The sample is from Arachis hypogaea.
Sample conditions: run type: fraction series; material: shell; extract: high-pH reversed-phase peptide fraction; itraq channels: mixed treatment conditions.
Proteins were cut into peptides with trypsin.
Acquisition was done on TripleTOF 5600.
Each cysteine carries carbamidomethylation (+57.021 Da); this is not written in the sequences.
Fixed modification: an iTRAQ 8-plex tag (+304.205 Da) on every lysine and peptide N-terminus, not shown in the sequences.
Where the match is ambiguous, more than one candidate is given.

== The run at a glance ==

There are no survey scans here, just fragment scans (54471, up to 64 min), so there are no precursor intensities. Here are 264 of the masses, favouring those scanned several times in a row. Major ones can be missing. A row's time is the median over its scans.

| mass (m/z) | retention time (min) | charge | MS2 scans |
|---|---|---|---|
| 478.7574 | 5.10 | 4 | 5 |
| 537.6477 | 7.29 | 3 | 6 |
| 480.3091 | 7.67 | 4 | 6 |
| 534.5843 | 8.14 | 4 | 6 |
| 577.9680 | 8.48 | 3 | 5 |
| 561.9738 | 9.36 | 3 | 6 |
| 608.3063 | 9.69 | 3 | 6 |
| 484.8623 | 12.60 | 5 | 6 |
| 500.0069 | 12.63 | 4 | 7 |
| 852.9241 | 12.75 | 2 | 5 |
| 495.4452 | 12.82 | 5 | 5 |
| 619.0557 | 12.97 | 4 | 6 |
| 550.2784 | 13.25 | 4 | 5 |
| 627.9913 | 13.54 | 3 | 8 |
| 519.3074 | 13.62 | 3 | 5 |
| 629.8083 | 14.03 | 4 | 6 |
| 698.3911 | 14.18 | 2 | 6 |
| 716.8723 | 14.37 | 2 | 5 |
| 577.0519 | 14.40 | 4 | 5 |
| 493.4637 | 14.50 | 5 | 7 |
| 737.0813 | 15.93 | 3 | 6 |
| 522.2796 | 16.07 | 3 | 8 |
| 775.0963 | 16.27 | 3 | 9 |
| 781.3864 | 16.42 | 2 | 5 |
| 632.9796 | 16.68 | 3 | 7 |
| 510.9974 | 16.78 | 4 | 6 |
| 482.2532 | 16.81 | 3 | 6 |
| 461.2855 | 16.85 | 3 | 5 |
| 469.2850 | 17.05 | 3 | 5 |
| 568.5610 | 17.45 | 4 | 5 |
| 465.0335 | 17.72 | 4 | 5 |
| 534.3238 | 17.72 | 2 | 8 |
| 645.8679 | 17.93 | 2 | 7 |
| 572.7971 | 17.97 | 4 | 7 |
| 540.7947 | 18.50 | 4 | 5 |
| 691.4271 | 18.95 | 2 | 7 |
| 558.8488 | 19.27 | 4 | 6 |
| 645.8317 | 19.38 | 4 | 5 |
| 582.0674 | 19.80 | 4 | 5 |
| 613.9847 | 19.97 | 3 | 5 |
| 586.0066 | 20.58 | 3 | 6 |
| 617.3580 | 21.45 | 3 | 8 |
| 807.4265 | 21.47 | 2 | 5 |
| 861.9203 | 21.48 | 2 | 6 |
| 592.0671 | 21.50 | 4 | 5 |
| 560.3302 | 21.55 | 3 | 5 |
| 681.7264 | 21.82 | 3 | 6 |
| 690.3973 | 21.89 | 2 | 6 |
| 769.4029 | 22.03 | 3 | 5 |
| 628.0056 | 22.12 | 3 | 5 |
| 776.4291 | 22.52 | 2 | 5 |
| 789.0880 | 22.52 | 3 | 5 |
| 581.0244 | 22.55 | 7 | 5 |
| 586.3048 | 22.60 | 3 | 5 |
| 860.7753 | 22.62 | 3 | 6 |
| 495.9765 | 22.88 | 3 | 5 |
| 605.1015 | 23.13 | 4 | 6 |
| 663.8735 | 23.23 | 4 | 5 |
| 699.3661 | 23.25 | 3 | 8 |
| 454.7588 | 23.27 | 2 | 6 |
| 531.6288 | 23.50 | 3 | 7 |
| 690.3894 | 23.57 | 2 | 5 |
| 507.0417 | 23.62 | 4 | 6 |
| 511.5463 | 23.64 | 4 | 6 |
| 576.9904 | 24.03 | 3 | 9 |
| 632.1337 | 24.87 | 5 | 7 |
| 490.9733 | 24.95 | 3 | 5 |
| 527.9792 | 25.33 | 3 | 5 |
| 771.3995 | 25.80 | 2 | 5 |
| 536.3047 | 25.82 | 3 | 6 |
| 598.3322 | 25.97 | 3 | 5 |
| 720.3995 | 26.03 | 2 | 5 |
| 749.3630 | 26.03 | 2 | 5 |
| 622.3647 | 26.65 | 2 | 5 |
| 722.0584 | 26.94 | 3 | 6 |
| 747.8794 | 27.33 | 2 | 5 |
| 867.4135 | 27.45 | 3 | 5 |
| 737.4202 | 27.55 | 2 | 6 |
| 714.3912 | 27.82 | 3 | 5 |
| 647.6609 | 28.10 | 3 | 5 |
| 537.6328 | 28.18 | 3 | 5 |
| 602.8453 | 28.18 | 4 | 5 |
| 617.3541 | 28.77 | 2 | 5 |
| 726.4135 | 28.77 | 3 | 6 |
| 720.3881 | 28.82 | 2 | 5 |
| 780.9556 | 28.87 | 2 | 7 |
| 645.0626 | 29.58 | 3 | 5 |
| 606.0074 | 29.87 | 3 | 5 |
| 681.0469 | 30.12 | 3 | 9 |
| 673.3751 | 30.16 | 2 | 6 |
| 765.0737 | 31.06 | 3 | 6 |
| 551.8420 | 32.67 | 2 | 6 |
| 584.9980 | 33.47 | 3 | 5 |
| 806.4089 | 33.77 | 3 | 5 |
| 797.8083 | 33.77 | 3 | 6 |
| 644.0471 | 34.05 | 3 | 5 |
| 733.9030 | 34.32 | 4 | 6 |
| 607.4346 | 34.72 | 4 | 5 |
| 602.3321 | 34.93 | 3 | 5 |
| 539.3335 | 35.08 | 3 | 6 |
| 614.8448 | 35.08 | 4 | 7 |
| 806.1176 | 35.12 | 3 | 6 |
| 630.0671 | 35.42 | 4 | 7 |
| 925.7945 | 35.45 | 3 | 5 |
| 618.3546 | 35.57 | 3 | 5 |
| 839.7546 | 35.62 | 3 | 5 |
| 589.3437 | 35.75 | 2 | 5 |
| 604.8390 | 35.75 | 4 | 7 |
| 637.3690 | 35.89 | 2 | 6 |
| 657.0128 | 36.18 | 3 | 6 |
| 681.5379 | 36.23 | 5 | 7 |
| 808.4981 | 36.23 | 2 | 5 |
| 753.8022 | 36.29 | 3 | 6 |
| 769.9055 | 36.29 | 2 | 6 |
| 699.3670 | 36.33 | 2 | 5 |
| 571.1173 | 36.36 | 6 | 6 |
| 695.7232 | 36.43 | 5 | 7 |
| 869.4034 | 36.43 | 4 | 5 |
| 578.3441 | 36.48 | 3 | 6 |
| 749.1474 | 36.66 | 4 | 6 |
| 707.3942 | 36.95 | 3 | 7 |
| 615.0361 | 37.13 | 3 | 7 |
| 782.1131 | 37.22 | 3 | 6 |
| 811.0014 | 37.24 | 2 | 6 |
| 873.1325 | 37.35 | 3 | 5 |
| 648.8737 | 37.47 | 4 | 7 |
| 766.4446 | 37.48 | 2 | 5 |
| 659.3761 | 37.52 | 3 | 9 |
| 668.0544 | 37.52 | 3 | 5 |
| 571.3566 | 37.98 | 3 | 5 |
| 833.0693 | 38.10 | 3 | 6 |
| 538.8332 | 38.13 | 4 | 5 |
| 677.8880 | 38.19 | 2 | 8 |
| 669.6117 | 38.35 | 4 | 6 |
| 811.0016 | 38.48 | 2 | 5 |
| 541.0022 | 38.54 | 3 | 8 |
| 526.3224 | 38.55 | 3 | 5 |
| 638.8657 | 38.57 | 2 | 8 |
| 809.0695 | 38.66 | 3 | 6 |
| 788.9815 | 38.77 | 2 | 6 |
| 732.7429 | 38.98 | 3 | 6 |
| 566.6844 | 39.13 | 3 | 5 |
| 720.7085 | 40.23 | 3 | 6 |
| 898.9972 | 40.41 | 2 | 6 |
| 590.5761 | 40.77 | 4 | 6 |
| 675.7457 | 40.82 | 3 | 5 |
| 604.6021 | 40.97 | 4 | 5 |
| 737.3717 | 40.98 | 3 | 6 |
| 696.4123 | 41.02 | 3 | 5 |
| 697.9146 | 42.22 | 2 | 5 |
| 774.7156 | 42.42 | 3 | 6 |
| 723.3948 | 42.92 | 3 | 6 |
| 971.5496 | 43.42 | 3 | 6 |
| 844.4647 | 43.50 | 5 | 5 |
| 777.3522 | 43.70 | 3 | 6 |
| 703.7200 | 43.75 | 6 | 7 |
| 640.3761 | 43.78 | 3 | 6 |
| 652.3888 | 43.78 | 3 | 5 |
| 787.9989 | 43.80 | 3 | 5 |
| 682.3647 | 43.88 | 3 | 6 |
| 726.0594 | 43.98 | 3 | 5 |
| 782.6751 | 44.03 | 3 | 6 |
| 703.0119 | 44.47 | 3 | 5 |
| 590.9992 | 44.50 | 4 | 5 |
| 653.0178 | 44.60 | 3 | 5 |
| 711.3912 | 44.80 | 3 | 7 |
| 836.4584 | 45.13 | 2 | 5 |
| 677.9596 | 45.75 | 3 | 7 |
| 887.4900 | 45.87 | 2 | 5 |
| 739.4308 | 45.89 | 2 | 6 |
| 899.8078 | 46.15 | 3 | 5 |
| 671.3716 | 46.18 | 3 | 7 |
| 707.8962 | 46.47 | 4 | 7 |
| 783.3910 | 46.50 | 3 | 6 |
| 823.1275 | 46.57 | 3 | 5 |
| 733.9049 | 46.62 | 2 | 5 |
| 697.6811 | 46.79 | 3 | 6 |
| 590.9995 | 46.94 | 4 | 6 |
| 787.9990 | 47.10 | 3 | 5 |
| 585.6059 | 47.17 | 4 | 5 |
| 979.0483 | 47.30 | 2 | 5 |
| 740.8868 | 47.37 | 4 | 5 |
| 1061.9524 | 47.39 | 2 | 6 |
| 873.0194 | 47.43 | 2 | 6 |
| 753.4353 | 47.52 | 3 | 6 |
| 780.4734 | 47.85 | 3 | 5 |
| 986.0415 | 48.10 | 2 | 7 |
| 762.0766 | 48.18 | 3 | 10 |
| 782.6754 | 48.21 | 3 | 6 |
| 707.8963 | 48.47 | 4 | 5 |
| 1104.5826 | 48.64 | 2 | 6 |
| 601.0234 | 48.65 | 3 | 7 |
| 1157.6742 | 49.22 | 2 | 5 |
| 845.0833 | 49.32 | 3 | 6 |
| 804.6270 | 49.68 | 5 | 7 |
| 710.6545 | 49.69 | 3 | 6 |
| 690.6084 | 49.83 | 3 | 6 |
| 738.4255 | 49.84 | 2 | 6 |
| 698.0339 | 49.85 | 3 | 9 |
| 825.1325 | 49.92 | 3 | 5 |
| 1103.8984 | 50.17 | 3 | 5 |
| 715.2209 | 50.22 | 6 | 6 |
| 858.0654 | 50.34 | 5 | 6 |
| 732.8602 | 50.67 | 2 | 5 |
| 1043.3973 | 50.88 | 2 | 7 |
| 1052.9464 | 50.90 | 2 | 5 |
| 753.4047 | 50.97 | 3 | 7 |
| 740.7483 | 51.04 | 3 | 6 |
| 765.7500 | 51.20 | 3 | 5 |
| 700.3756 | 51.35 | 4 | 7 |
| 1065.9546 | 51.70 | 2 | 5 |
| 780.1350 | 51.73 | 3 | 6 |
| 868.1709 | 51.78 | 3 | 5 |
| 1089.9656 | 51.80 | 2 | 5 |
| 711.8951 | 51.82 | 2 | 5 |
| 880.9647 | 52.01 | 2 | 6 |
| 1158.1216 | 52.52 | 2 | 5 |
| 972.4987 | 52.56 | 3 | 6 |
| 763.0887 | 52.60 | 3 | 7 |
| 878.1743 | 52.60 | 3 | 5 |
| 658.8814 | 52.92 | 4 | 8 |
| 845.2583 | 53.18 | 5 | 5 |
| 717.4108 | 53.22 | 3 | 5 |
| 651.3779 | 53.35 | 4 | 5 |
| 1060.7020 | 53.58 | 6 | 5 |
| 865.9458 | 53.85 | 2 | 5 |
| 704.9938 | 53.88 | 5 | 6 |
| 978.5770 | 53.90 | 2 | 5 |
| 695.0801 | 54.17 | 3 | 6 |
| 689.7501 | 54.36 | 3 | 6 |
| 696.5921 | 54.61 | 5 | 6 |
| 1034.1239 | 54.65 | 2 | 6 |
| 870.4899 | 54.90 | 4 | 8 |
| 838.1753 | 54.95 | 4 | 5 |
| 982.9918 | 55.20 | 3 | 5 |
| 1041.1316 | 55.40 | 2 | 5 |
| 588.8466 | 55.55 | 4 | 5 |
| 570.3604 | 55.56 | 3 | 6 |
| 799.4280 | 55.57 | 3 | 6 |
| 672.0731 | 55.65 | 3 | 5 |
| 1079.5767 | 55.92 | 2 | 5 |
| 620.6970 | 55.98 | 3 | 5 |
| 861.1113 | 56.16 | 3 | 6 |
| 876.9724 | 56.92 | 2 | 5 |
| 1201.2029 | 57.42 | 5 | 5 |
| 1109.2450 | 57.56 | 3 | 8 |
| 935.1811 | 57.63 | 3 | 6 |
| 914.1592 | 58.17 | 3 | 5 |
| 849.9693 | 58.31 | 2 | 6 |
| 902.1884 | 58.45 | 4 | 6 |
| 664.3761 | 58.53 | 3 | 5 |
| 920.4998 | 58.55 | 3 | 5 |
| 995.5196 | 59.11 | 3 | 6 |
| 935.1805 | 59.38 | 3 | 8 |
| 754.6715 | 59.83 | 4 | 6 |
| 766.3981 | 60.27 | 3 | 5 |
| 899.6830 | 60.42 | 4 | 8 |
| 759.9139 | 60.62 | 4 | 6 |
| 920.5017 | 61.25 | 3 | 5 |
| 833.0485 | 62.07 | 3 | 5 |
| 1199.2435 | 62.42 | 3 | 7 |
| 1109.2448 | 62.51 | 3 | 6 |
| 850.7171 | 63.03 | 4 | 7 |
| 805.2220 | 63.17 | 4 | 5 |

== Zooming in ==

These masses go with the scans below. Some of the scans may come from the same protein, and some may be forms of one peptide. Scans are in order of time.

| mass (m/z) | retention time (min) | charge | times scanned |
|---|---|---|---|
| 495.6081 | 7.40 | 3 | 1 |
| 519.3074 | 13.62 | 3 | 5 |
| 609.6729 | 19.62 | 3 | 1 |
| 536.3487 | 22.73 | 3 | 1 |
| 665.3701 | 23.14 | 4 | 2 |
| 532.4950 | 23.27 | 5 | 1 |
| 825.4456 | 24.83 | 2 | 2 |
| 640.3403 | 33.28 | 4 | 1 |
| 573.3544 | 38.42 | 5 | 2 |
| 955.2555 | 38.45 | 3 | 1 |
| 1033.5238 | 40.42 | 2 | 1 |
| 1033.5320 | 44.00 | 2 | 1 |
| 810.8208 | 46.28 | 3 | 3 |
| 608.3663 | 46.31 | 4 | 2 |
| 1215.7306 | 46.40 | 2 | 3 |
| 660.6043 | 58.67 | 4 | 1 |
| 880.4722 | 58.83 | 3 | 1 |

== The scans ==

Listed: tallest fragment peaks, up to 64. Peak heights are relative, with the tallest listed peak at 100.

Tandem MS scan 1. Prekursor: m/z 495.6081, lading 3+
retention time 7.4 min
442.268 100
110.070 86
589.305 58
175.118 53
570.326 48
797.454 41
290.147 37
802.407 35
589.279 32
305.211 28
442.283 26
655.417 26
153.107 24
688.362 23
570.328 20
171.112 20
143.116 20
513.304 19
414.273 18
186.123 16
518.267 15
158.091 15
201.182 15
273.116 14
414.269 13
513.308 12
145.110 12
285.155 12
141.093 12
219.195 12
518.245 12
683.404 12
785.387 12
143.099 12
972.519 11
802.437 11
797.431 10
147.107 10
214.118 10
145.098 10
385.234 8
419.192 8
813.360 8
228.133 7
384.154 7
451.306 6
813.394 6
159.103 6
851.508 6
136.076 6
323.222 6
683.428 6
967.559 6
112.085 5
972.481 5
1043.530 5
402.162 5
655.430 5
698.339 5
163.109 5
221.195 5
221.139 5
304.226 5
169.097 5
Peaks accounted for: 175.118 y(1), 290.147 y(2), 419.192 y(3), 589.305 y(5), 688.362 y(6), 802.407 y(7), 972.519 y(9), 1043.530 y(10), 442.268 b(1), 513.308 b(2), 570.328 b(3), 683.404 b(4), 797.454 b(5), 967.559 b(7), 158.091 y(1)-NH3, 273.116 y(2)-NH3, 402.162 y(3)-NH3, 785.387 y(7)-NH3, 414.273 a(1), 655.417 a(4), 143.116 internal-GI-CO, 171.112 internal-GI, 186.123 internal-NV-CO, 214.118 internal-NV, 228.133 internal-IN, 285.155 internal-GIN, 110.070 imm. H, 112.085 imm. R-NH3, 305.211 cleaved tag
What it could be:
1. HAGINVAVEDR: 99%
Protein: glycine--tRNA ligase (Ahy_B09g095380, A0A444XDP1)

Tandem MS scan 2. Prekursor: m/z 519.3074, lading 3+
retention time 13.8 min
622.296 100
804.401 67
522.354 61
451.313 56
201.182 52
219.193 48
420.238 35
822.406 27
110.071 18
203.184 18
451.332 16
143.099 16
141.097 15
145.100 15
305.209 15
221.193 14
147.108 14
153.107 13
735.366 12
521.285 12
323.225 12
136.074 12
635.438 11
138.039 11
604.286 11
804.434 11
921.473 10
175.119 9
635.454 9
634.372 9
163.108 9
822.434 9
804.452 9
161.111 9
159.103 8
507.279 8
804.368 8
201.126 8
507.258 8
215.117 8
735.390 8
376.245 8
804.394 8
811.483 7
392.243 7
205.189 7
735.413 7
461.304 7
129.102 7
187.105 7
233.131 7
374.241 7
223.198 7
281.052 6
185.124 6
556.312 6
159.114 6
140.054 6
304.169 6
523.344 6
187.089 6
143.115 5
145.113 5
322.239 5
Peaks accounted for: 451.313 y(1), 522.354 y(2), 635.438 y(3), 420.238 b(1), 507.279 b(2), 622.296 b(3), 735.390 b(4), 822.406 b(5), 921.473 b(6), 604.286 b(3)-H2O, 804.401 b(5)-H2O, 392.243 a(1), 305.209 cleaved tag
What it could be:
1. DSDISVIAK: 99%
Protein: Pyruvate kinase (Ahy_A09g043544, A0A445BII9)

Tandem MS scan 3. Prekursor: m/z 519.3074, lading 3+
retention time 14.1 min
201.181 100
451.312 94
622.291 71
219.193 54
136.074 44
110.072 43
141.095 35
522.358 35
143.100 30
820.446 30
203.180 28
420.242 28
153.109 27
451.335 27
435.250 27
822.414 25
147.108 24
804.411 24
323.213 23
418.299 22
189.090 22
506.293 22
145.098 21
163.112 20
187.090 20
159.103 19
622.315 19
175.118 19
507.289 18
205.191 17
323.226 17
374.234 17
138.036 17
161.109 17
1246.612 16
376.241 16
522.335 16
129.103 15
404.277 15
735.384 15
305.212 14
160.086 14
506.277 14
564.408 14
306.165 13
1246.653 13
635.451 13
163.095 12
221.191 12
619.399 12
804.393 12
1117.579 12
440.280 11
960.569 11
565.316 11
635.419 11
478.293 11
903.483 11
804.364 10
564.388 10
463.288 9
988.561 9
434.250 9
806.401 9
Same precursor as scan 2 and at about the same time. Recurring here: that scan's b(1), b(3), b(4), b(5), y(1), y(2) and y(3).
Peaks accounted for: 451.312 y(1), 522.358 y(2), 635.451 y(3), 420.242 b(1), 622.291 b(3), 735.384 b(4), 822.414 b(5), 804.411 b(5)-H2O, 903.483 b(6)-H2O, 305.212 cleaved tag
What it could be:
1. DSDISVIAK: 99%
Protein: Pyruvate kinase (Ahy_A09g043544, A0A445BII9)

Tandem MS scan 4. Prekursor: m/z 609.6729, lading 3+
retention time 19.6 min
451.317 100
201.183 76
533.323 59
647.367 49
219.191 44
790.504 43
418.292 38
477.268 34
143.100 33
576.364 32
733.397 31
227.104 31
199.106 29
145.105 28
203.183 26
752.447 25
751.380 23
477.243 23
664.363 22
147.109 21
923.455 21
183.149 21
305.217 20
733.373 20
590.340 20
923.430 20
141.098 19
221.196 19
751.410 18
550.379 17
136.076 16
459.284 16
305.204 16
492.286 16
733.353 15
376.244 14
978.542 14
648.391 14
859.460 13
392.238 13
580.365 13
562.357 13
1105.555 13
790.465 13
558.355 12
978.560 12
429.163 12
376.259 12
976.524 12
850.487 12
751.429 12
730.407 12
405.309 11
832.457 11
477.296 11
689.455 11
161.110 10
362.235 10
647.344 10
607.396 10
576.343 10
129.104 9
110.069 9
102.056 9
Peaks accounted for: 451.317 y(1), 580.365 y(2), 790.504 y(4), 362.235 b(1), 477.268 b(2), 590.340 b(3), 647.367 b(4), 923.455 b(6), 730.407 b(5)-CH4SO, 562.357 a(3), 102.056 imm. E
What it could be:
1. GDLGM(ox)EIPIEK with an M+1 precursor: 99%
Protein: Pyruvate kinase (Ahy_A04g020321, A0A445DHF2)

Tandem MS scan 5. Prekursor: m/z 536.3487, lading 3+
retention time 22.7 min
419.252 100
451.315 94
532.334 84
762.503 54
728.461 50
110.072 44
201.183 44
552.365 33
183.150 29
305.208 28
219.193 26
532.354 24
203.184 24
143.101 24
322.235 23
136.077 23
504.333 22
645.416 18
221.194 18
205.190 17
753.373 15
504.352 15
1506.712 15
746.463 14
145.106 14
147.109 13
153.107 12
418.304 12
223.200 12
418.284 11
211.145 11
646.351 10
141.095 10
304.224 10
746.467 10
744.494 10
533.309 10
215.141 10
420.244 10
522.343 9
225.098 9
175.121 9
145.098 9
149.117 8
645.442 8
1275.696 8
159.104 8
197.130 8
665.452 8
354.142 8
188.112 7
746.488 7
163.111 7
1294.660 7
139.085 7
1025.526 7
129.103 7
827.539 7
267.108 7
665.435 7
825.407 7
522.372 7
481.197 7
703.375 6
Peaks accounted for: 451.315 y(1), 552.365 y(2), 665.452 y(3), 762.503 y(4), 419.252 b(1), 532.334 b(2), 645.416 b(3), 746.467 b(4), 744.494 y(4)-H2O, 728.461 b(4)-H2O, 827.539 b(5)-H2O, 504.352 a(2), 183.150 internal-PL-CO, 211.145 internal-PL, 305.208 cleaved tag
What it could be:
1. NIITVPLTK: 99%
Protein: Small ribosomal subunit protein uS5c (Ahy_B10g101078, A0A444WYM2)

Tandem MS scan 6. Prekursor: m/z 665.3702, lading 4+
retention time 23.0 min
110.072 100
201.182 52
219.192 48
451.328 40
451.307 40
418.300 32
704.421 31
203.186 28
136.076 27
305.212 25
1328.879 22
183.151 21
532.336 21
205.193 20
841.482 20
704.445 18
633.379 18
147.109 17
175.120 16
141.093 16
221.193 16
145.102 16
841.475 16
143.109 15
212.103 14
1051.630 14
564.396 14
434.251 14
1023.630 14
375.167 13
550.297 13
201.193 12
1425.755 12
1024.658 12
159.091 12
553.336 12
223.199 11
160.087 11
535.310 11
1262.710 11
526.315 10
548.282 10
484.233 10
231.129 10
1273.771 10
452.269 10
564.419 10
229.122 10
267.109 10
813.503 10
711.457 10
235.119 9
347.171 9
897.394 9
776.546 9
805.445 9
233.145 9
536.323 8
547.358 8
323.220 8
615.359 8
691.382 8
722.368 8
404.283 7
Peaks accounted for: 564.396 y(2), 711.457 y(3), 418.300 b(1), 532.336 b(2), 633.379 b(3), 704.421 b(4), 841.482 b(5), 1051.630 b(7), 526.315 b(7)++, 1262.710 b(9), 1425.755 b(10), 375.167 internal-PNY, 110.072 imm. H, 136.076 imm. Y, 305.212 cleaved tag
What it could be:
1. INTAHPIPNYHEAANFLK: 99%
Protein: N-acyl-aliphatic-L-amino acid amidohydrolase (Ahy_A04g018980, A0A445DF26)

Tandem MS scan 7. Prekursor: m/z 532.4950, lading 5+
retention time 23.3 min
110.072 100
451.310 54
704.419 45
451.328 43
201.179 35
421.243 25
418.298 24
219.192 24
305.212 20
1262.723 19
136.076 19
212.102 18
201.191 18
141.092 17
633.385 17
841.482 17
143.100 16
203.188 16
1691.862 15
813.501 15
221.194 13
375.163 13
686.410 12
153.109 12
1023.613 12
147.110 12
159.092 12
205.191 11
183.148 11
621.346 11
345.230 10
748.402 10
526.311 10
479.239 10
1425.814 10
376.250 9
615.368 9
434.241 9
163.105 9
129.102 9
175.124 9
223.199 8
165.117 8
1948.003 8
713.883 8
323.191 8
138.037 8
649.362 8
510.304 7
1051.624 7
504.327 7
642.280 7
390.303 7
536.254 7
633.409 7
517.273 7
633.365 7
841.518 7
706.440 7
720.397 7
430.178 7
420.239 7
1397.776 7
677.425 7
Same neutral mass as scan 6, at another charge and at about the same time. The peaks in common include that scan's b(1), b(3), b(4), b(5), b(7), b(7)++ and b(9).
Peaks accounted for: 451.310 y(1), 418.298 b(1), 633.385 b(3), 704.419 b(4), 841.482 b(5), 421.243 b(5)++, 1051.624 b(7), 526.311 b(7)++, 1262.723 b(9), 1691.862 b(12), 1948.003 b(15), 615.368 b(3)-H2O, 686.410 b(4)-H2O, 390.303 a(1), 212.102 internal-PN, 375.163 internal-PNY, 110.072 imm. H, 136.076 imm. Y, 305.212 cleaved tag
What it could be:
1. INTAHPIPNYHEAANFLK: 99%
Protein: N-acyl-aliphatic-L-amino acid amidohydrolase (Ahy_A04g018980, A0A445DF26)

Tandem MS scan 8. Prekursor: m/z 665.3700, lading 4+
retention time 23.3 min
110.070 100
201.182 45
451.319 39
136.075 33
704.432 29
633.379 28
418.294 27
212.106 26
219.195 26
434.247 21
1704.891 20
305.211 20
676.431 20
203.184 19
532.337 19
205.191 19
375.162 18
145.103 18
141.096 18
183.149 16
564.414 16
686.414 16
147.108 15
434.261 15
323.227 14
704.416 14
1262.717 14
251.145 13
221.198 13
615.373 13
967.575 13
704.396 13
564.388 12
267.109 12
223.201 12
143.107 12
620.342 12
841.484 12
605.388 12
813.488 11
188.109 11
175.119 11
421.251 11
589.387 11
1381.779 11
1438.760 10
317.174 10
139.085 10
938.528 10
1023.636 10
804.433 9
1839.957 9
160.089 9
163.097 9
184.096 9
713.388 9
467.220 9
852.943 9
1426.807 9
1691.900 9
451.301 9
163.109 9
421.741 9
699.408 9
Same precursor as scan 6 and at about the same time. Shared peaks include that scan's b(1), b(2), b(3), b(4), b(5) and b(9).
Peaks accounted for: 451.319 y(1), 967.575 y(6), 804.433 y(11)++, 418.294 b(1), 532.337 b(2), 633.379 b(3), 704.432 b(4), 841.484 b(5), 421.251 b(5)++, 938.528 b(6), 1262.717 b(9), 713.388 b(10)++, 1691.900 b(12), 615.373 b(3)-H2O, 686.414 b(4)-H2O, 704.396 b(10)-H2O++, 605.388 a(3), 676.431 a(4), 813.488 a(5), 110.070 imm. H, 136.075 imm. Y, 305.211 cleaved tag
What it could be:
1. INTAHPIPNYHEAANFLK: 99%
Protein: N-acyl-aliphatic-L-amino acid amidohydrolase (Ahy_A04g018980, A0A445DF26)

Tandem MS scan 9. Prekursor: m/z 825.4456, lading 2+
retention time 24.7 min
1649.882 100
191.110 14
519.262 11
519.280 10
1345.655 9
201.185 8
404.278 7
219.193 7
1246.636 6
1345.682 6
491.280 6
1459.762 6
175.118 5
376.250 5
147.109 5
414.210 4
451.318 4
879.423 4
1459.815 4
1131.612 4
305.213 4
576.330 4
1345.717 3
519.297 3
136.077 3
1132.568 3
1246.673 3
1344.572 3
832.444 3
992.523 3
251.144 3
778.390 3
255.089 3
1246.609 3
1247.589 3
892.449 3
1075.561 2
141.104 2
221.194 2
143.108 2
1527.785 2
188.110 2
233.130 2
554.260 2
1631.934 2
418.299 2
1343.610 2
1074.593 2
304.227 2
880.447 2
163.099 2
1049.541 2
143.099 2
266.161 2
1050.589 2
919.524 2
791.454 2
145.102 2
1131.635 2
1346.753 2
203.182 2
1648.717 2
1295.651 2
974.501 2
Peaks accounted for: 175.118 y(1), 519.262 y(5), 832.444 y(8), 1246.609 y(12), 404.278 b(1), 576.330 b(3), 1131.612 b(8), 1649.882 precursor, 305.213 cleaved tag
What it could be:
1. VGDELVVDGGMVR: 90%
Protein: Pyruvate kinase (Ahy_A09g043544, A0A445BII9)

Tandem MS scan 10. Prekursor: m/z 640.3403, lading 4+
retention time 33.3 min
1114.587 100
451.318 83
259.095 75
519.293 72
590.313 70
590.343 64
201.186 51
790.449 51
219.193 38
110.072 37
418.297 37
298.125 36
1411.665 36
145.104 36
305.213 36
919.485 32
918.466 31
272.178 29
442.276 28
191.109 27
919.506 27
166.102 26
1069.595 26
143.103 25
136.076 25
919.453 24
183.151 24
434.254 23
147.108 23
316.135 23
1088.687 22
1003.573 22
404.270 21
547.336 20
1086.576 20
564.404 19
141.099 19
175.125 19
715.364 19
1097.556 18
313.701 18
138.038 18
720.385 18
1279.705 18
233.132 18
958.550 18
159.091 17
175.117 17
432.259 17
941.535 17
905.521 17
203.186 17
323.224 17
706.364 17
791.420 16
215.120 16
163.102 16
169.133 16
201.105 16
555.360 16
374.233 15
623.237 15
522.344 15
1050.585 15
Peaks accounted for: 175.117 y(1), 432.259 y(4), 519.293 y(5), 790.449 y(8), 919.485 y(9), 418.297 b(1), 918.466 b(5), 1114.587 b(7), 715.364 b(10)++, 1050.585 b(7)-CH4SO, 706.364 b(10)-H2O++, 919.453 b(14)-H2O++, 298.125 internal-PMS-H2O, 316.135 internal-PMS, 110.072 imm. H, 305.213 cleaved tag
What it could be:
1. IM(ox)EHSPVPMSPLESLASSAVR: 90%
Protein: Pyruvate kinase (Ahy_A04g020321, A0A445DHF2)

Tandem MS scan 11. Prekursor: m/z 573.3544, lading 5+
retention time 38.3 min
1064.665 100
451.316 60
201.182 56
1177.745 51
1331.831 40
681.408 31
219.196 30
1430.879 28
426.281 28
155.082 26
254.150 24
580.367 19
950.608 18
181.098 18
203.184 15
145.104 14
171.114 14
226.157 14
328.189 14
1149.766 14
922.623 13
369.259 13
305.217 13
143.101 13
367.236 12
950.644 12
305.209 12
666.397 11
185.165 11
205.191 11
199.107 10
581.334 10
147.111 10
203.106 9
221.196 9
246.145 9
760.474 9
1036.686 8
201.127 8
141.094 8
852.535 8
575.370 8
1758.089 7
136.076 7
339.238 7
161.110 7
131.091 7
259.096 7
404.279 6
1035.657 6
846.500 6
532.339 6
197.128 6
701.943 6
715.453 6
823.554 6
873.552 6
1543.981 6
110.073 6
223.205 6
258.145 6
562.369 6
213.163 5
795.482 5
Peaks accounted for: 451.316 y(1), 580.367 y(2), 681.408 y(3), 369.259 b(1)++, 426.281 b(2)++, 950.608 b(3), 1064.665 b(4), 1177.745 b(5), 1331.831 b(7), 1430.879 b(8), 1543.981 b(9), 1758.089 b(11), 823.554 a(2), 922.623 a(3), 155.082 internal-PG, 171.114 internal-PT-CO, 181.098 internal-PT-H2O, 199.107 internal-PT, 254.150 internal-PGV, 328.189 internal-IVD, 367.236 internal-LPGV
What it could be:
1. KNVNLPGVIVDLPTLTEK: 99%
Protein: Pyruvate kinase (Ahy_A04g020321, A0A445DHF2)

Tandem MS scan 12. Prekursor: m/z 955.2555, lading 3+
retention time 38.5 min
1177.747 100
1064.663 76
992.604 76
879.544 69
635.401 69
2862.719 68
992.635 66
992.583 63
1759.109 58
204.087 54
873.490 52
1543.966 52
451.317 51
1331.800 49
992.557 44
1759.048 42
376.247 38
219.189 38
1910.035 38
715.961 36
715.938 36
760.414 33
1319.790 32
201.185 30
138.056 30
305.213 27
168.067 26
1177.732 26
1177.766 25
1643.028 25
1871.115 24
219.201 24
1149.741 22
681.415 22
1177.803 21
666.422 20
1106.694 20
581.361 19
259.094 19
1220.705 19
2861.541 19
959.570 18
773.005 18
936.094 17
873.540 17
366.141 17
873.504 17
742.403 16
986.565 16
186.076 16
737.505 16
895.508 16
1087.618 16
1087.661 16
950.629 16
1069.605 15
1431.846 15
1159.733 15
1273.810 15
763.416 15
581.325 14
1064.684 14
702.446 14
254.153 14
Peaks accounted for: 451.317 y(1), 681.415 y(3), 992.583 y(6), 1220.705 y(8), 1319.790 y(9), 737.505 b(1), 950.629 b(3), 1064.663 b(4), 1177.747 b(5), 1331.800 b(7), 666.422 b(7)++, 715.961 b(8)++, 1543.966 b(9), 1643.028 b(10), 879.544 b(11)++, 936.094 b(12)++, 1087.661 y(7)-H2O, 1159.733 b(5)-H2O, 581.325 internal-PGVIVD, 305.213 cleaved tag
What it could be:
1. KNVNLPGVIVDLPTLTEK with an M+1 precursor: 99%
Protein: Pyruvate kinase (Ahy_A04g020321, A0A445DHF2)

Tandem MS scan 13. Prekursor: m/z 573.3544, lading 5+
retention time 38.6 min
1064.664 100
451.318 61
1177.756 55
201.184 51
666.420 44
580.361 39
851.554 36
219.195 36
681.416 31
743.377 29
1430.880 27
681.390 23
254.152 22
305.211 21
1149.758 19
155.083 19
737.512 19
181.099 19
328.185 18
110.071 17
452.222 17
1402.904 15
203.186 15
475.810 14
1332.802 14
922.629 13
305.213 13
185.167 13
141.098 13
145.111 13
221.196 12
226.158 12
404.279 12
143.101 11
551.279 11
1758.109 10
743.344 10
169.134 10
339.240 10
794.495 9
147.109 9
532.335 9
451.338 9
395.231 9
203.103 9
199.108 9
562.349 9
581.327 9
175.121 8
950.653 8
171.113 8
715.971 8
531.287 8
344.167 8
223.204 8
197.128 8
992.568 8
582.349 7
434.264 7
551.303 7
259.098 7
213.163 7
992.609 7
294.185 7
The same precursor as scan 11 and at about the same time. The peaks in common include scan 11's b(4), b(5), b(8), y(1), y(2) and y(3).
Peaks accounted for: 451.318 y(1), 226.158 y(1)++, 580.361 y(2), 681.416 y(3), 794.495 y(4), 992.609 y(6), 737.512 b(1), 851.554 b(2), 475.810 b(3)++, 1064.664 b(4), 1177.756 b(5), 666.420 b(7)++, 1430.880 b(8), 562.349 y(2)-H2O, 922.629 a(3), 1149.758 a(5), 1402.904 a(8), 155.083 internal-PG, 171.113 internal-PT-CO, 181.099 internal-PT-H2O, 199.108 internal-PT, 254.152 internal-PGV, 328.185 internal-IVD, 581.327 internal-PGVIVD, 305.213 cleaved tag
What it could be:
1. KNVNLPGVIVDLPTLTEK: 99%
Protein: Pyruvate kinase (Ahy_A04g020321, A0A445DHF2)

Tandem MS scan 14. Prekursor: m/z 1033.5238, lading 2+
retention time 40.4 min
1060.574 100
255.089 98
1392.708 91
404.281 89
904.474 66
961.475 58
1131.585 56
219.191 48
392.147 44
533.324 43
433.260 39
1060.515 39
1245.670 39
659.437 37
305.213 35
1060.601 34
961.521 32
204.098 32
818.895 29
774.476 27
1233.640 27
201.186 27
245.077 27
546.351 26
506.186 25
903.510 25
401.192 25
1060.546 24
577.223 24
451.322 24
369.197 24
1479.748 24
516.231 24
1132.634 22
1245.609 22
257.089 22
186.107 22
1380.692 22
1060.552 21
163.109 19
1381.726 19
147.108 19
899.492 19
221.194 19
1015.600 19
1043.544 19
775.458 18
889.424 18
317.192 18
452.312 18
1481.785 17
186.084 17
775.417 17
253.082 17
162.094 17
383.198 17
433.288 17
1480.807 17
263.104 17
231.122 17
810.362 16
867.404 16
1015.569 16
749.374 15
Peaks accounted for: 204.098 y(2), 404.281 b(1), 533.324 b(2), 775.417 b(4), 904.474 b(5), 961.475 b(6), 1060.552 b(7), 1131.585 b(8), 1392.708 b(10), 1043.544 b(7)-NH3, 392.147 internal-FDE, 506.186 internal-NFDE, 305.213 cleaved tag
What it could be:
1. VENQEGVANFDEILAN: 99%
Protein: Pyruvate kinase (Ahy_A04g020321, A0A445DHF2)

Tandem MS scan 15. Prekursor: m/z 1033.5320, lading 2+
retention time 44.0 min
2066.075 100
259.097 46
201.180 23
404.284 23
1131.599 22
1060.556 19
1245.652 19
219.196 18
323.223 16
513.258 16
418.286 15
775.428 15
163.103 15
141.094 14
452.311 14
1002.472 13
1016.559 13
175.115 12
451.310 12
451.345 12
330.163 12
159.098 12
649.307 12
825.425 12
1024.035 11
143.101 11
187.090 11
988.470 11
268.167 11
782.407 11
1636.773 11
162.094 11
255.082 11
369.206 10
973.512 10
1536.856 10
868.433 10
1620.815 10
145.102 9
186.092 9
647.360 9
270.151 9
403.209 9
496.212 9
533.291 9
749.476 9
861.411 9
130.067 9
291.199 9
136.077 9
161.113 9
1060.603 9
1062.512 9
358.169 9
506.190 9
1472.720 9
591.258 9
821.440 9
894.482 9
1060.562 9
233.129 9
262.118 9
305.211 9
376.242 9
Same precursor as scan 14, but 4 min later. Shared peaks include that scan's b(1), b(4), b(7) and b(8).
Peaks accounted for: 404.284 b(1), 647.360 b(3), 775.428 b(4), 1060.556 b(7), 1131.599 b(8), 1245.652 b(9), 1636.773 b(12), 988.470 y(9)-H2O
What it could be:
1. VENQEGVANFDEILAN: 70%
Protein: Pyruvate kinase (Ahy_A04g020321, A0A445DHF2), if the peptide is right

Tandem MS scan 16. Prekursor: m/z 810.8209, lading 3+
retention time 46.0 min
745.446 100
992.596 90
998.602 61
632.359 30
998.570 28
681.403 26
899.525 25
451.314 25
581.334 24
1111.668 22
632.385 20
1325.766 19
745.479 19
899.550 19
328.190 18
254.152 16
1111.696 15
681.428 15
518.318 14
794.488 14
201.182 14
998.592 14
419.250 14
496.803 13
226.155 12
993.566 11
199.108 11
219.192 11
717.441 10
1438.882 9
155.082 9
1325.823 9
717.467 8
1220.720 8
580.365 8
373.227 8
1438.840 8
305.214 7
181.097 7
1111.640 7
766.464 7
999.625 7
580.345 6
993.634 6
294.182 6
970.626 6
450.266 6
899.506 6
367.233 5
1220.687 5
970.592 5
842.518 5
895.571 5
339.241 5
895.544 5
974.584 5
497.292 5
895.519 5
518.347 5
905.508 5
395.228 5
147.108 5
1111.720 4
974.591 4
Compared with scan 11, the neutral mass is about 432.29 Da lighter. Recurring here: that scan's y(1), y(2) and y(3). Moved by the same mass: that scan's b(3) to 518.318 (b(2) here), b(4) to 632.359 (b(3) here), b(5) to 745.446 (b(4) here), b(7) to 899.525 (b(6) here), b(8) to 998.592 (b(7) here).
Peaks accounted for: 451.314 y(1), 580.365 y(2), 681.403 y(3), 794.488 y(4), 895.544 y(5), 992.596 y(6), 496.803 y(6)++, 1220.720 y(8), 766.464 y(11)++, 419.250 b(1), 518.318 b(2), 632.359 b(3), 745.446 b(4), 842.518 b(5), 899.525 b(6), 998.592 b(7), 1111.668 b(8), 1325.766 b(10), 1438.840 b(11), 974.584 y(6)-H2O, 970.592 a(7), 155.082 internal-PG, 181.097 internal-PT-H2O, 199.108 internal-PT, 367.233 internal-LPGV, 305.214 cleaved tag
What it could be:
1. NVNLPGVIVDLPTLTEK: 99%
Protein: Pyruvate kinase (Ahy_A04g020321, A0A445DHF2)

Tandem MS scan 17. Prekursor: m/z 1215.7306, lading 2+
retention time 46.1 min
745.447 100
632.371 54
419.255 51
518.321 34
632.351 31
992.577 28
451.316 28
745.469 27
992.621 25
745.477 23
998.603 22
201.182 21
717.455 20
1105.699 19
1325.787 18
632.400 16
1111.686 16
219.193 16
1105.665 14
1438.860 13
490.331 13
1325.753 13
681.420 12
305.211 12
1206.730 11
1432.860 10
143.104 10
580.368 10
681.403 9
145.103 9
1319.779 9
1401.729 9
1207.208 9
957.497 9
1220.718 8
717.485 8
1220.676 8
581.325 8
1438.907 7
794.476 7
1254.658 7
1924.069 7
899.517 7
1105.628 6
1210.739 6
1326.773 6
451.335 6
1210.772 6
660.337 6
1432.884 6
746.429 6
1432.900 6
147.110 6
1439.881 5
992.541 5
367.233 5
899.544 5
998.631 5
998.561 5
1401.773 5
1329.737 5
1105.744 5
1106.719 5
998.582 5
Same neutral mass as scan 16, in a different charge state and at about the same time. Recurring here: scan 16's b(8), b(10), b(11), y(1), y(2), y(3), y(6) and y(8).
Peaks accounted for: 451.316 y(1), 580.368 y(2), 681.403 y(3), 992.577 y(6), 1105.665 y(7), 1220.718 y(8), 1319.779 y(9), 1432.860 y(10), 419.255 b(1), 518.321 b(2), 632.371 b(3), 745.447 b(4), 899.517 b(6), 998.603 b(7), 1111.686 b(8), 1210.739 b(9), 1325.787 b(10), 1438.860 b(11), 490.331 a(2), 717.455 a(4), 1206.730 precursor-H2O++, 1207.208 precursor-NH3++, 367.233 internal-LPGV, 581.325 internal-PGVIVD, 305.211 cleaved tag
What it could be:
1. NVNLPGVIVDLPTLTEK: 99%
Protein: Pyruvate kinase (Ahy_A04g020321, A0A445DHF2)

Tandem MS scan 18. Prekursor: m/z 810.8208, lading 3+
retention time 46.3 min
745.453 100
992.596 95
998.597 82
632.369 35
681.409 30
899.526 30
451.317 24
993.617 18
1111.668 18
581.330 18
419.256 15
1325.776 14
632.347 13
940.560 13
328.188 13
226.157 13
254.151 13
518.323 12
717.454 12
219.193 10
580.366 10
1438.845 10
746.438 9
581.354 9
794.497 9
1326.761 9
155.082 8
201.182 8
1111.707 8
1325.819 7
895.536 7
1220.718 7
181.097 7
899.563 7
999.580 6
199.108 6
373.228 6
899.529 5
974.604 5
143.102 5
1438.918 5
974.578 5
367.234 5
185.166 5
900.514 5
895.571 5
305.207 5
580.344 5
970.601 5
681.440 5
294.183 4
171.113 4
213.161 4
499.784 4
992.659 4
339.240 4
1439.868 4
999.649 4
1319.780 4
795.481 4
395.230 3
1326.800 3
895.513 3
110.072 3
Same precursor as scan 16 and at about the same time. Shared peaks include that scan's b(11), y(1), y(2), y(3), y(4), y(5), y(6) and y(8).
Peaks accounted for: 451.317 y(1), 580.366 y(2), 681.409 y(3), 794.497 y(4), 895.536 y(5), 992.596 y(6), 1220.718 y(8), 1319.780 y(9), 419.256 b(1), 518.323 b(2), 632.369 b(3), 745.453 b(4), 899.526 b(6), 998.597 b(7), 1111.668 b(8), 1325.776 b(10), 1438.845 b(11), 974.578 y(6)-H2O, 717.454 a(4), 970.601 a(7), 155.082 internal-PG, 171.113 internal-PT-CO, 181.097 internal-PT-H2O, 185.166 internal-VI-CO, 199.108 internal-PT, 213.161 internal-VI, 254.151 internal-PGV, 328.188 internal-IVD, 367.234 internal-LPGV, 581.330 internal-PGVIVD
What it could be:
1. NVNLPGVIVDLPTLTEK: 99%
Protein: Pyruvate kinase (Ahy_A04g020321, A0A445DHF2)

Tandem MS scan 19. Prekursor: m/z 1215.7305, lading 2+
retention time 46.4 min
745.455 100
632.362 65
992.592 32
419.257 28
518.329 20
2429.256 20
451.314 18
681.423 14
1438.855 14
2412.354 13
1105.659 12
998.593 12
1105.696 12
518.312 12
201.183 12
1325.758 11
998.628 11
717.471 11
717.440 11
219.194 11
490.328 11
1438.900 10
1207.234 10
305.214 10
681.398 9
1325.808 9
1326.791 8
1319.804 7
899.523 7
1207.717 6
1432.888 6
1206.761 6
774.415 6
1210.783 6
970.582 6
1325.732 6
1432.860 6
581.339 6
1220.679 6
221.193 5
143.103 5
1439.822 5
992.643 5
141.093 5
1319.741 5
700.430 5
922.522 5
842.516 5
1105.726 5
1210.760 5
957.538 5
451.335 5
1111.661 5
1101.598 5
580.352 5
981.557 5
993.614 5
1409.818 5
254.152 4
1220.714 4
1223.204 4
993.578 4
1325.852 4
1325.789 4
Same precursor as scan 17 and at about the same time. Recurring here: that scan's b(10), b(11), y(1), y(3), y(6), y(7), y(8) and y(10).
Peaks accounted for: 451.314 y(1), 580.352 y(2), 681.398 y(3), 992.592 y(6), 1105.659 y(7), 1220.714 y(8), 1432.860 y(10), 419.257 b(1), 518.329 b(2), 632.362 b(3), 745.455 b(4), 842.516 b(5), 899.523 b(6), 998.593 b(7), 1111.661 b(8), 1210.760 b(9), 1325.758 b(10), 1438.855 b(11), 981.557 b(7)-NH3, 490.328 a(2), 1207.234 precursor-NH3++, 254.152 internal-PGV, 305.214 cleaved tag
What it could be:
1. NVNLPGVIVDLPTLTEK: 99%
Protein: Pyruvate kinase (Ahy_A04g020321, A0A445DHF2)

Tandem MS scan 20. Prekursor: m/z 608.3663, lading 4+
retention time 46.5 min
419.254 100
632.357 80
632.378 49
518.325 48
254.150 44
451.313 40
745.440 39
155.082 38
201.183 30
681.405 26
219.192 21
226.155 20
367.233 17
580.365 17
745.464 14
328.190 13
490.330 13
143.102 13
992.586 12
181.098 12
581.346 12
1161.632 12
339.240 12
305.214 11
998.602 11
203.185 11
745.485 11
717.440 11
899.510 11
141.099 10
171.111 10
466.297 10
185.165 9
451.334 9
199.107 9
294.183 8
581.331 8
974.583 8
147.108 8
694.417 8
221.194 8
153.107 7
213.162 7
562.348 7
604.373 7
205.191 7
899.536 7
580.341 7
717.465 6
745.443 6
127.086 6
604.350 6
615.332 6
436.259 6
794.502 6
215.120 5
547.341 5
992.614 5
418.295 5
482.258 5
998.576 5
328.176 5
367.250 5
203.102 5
The same neutral mass as scan 18, in a different charge state and at about the same time. Shared peaks include that scan's b(4), b(6), b(7), y(1), y(2), y(3), y(4) and y(6).
Peaks accounted for: 451.313 y(1), 580.365 y(2), 681.405 y(3), 794.502 y(4), 992.586 y(6), 419.254 b(1), 518.325 b(2), 632.357 b(3), 745.443 b(4), 899.536 b(6), 998.602 b(7), 562.348 y(2)-H2O, 974.583 y(6)-H2O, 615.332 b(3)-NH3, 490.330 a(2), 604.373 a(3), 254.150 internal-PGV, 367.233 internal-LPGV, 581.331 internal-PGVIVD, 305.214 cleaved tag
What it could be:
1. NVNLPGVIVDLPTLTEK: 99%
Protein: Pyruvate kinase (Ahy_A04g020321, A0A445DHF2)

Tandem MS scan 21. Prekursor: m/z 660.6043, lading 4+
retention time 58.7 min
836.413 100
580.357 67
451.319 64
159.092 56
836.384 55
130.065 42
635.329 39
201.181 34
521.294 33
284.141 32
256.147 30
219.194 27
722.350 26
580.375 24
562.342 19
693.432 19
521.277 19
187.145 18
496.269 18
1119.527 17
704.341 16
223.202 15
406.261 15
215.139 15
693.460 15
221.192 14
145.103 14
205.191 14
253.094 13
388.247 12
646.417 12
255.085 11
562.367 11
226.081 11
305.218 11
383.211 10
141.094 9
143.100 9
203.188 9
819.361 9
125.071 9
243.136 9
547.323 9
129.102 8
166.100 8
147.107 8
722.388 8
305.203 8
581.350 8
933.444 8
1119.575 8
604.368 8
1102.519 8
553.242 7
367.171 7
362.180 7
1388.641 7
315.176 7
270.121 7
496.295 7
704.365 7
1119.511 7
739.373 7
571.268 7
Peaks accounted for: 451.319 y(1), 580.357 y(2), 693.432 y(3), 406.261 b(1), 521.294 b(2), 635.329 b(3), 722.350 b(4), 836.413 b(5), 933.444 b(6), 1119.527 b(7), 562.342 y(2)-H2O, 704.341 b(4)-H2O, 1102.519 b(7)-NH3, 1388.641 b(9)-H2O, 187.145 internal-TL-CO, 215.139 internal-TL, 571.268 internal-PWWT, 159.092 imm. W
What it could be:
1. TDNSNPWWTLLENAIEK: 99%
Protein: N-acyl-aliphatic-L-amino acid amidohydrolase (Ahy_A04g018980, A0A445DF26)

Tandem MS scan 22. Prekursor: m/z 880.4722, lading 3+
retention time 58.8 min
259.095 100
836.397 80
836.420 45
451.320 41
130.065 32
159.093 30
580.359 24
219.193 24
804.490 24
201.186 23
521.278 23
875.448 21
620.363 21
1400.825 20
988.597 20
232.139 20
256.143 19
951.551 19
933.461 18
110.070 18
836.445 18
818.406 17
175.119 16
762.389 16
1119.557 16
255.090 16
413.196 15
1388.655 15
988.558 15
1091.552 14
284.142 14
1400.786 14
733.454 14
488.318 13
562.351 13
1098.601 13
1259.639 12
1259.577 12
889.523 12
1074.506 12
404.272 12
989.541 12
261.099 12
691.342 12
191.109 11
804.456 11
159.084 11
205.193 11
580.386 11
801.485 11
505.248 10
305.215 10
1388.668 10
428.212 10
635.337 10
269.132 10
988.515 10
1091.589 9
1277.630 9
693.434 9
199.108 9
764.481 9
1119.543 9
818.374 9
The same neutral mass as scan 21, at another charge and at about the same time. The peaks in common include that scan's b(3), b(5), b(6), b(7), y(1), y(2) and y(3).
Peaks accounted for: 451.320 y(1), 580.359 y(2), 693.434 y(3), 764.481 y(4), 521.278 b(2), 635.337 b(3), 836.397 b(5), 933.461 b(6), 1119.543 b(7), 562.351 y(2)-H2O, 989.541 y(6)-H2O, 818.406 b(5)-H2O, 1388.655 b(9)-H2O, 428.212 internal-LENA, 159.093 imm. W
What it could be:
1. TDNSNPWWTLLENAIEK: 99%
Protein: N-acyl-aliphatic-L-amino acid amidohydrolase (Ahy_A04g018980, A0A445DF26)

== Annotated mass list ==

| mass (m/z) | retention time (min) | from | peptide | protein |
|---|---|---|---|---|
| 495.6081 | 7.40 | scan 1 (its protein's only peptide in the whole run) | HAGINVAVEDR | glycine--tRNA ligase (A0A444XDP1) (rests on one peptide) |
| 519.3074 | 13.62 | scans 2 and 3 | DSDISVIAK | Pyruvate kinase (A0A445BII9) |
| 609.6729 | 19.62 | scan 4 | GDLGM(ox)EIPIEK with an M+1 precursor | Pyruvate kinase (A0A445DHF2) |
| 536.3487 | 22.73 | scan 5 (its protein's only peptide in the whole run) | NIITVPLTK | Small ribosomal subunit protein uS5c (A0A444WYM2) (rests on one peptide) |
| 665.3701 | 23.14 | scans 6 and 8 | INTAHPIPNYHEAANFLK | N-acyl-aliphatic-L-amino acid amidohydrolase (A0A445DF26) |
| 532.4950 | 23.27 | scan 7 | INTAHPIPNYHEAANFLK | N-acyl-aliphatic-L-amino acid amidohydrolase (A0A445DF26) |
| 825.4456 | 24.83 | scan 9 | VGDELVVDGGMVR | Pyruvate kinase (A0A445BII9) |
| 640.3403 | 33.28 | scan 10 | IM(ox)EHSPVPMSPLESLASSAVR | Pyruvate kinase (A0A445DHF2) |
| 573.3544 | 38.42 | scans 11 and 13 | KNVNLPGVIVDLPTLTEK | Pyruvate kinase (A0A445DHF2) |
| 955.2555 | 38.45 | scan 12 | KNVNLPGVIVDLPTLTEK with an M+1 precursor | Pyruvate kinase (A0A445DHF2) |
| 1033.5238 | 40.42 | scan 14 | VENQEGVANFDEILAN | Pyruvate kinase (A0A445DHF2) |
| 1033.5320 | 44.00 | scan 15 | VENQEGVANFDEILAN (uncertain) | Pyruvate kinase (A0A445DHF2), if the peptide is right |
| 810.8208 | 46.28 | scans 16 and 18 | NVNLPGVIVDLPTLTEK | Pyruvate kinase (A0A445DHF2) |
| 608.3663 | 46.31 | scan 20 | NVNLPGVIVDLPTLTEK | Pyruvate kinase (A0A445DHF2) |
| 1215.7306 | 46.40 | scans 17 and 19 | NVNLPGVIVDLPTLTEK | Pyruvate kinase (A0A445DHF2) |
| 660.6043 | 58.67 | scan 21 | TDNSNPWWTLLENAIEK | N-acyl-aliphatic-L-amino acid amidohydrolase (A0A445DF26) |
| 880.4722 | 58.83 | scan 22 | TDNSNPWWTLLENAIEK | N-acyl-aliphatic-L-amino acid amidohydrolase (A0A445DF26) |

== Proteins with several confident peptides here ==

- Scans 2, 3 and 9: 2 peptides of Pyruvate kinase (Ahy_A09g043544, A0A445BII9). These scans cover residues 265-277 and 366-374 of its 626 residues.
- Scans 4, 10, 11, 12, 13, 14, 16, 17, 18, 19 and 20: 5 peptides of Pyruvate kinase (Ahy_A04g020321, A0A445DHF2). These scans cover residues 173-190, 238-253, 262-272 and 365-385 of its 507 residues. Scan 15 may belong here too.
- Scans 6, 7, 8, 21 and 22: 2 peptides of N-acyl-aliphatic-L-amino acid amidohydrolase (Ahy_A04g018980, A0A445DF26). These scans cover residues 48-65 and 358-374 of its 456 residues.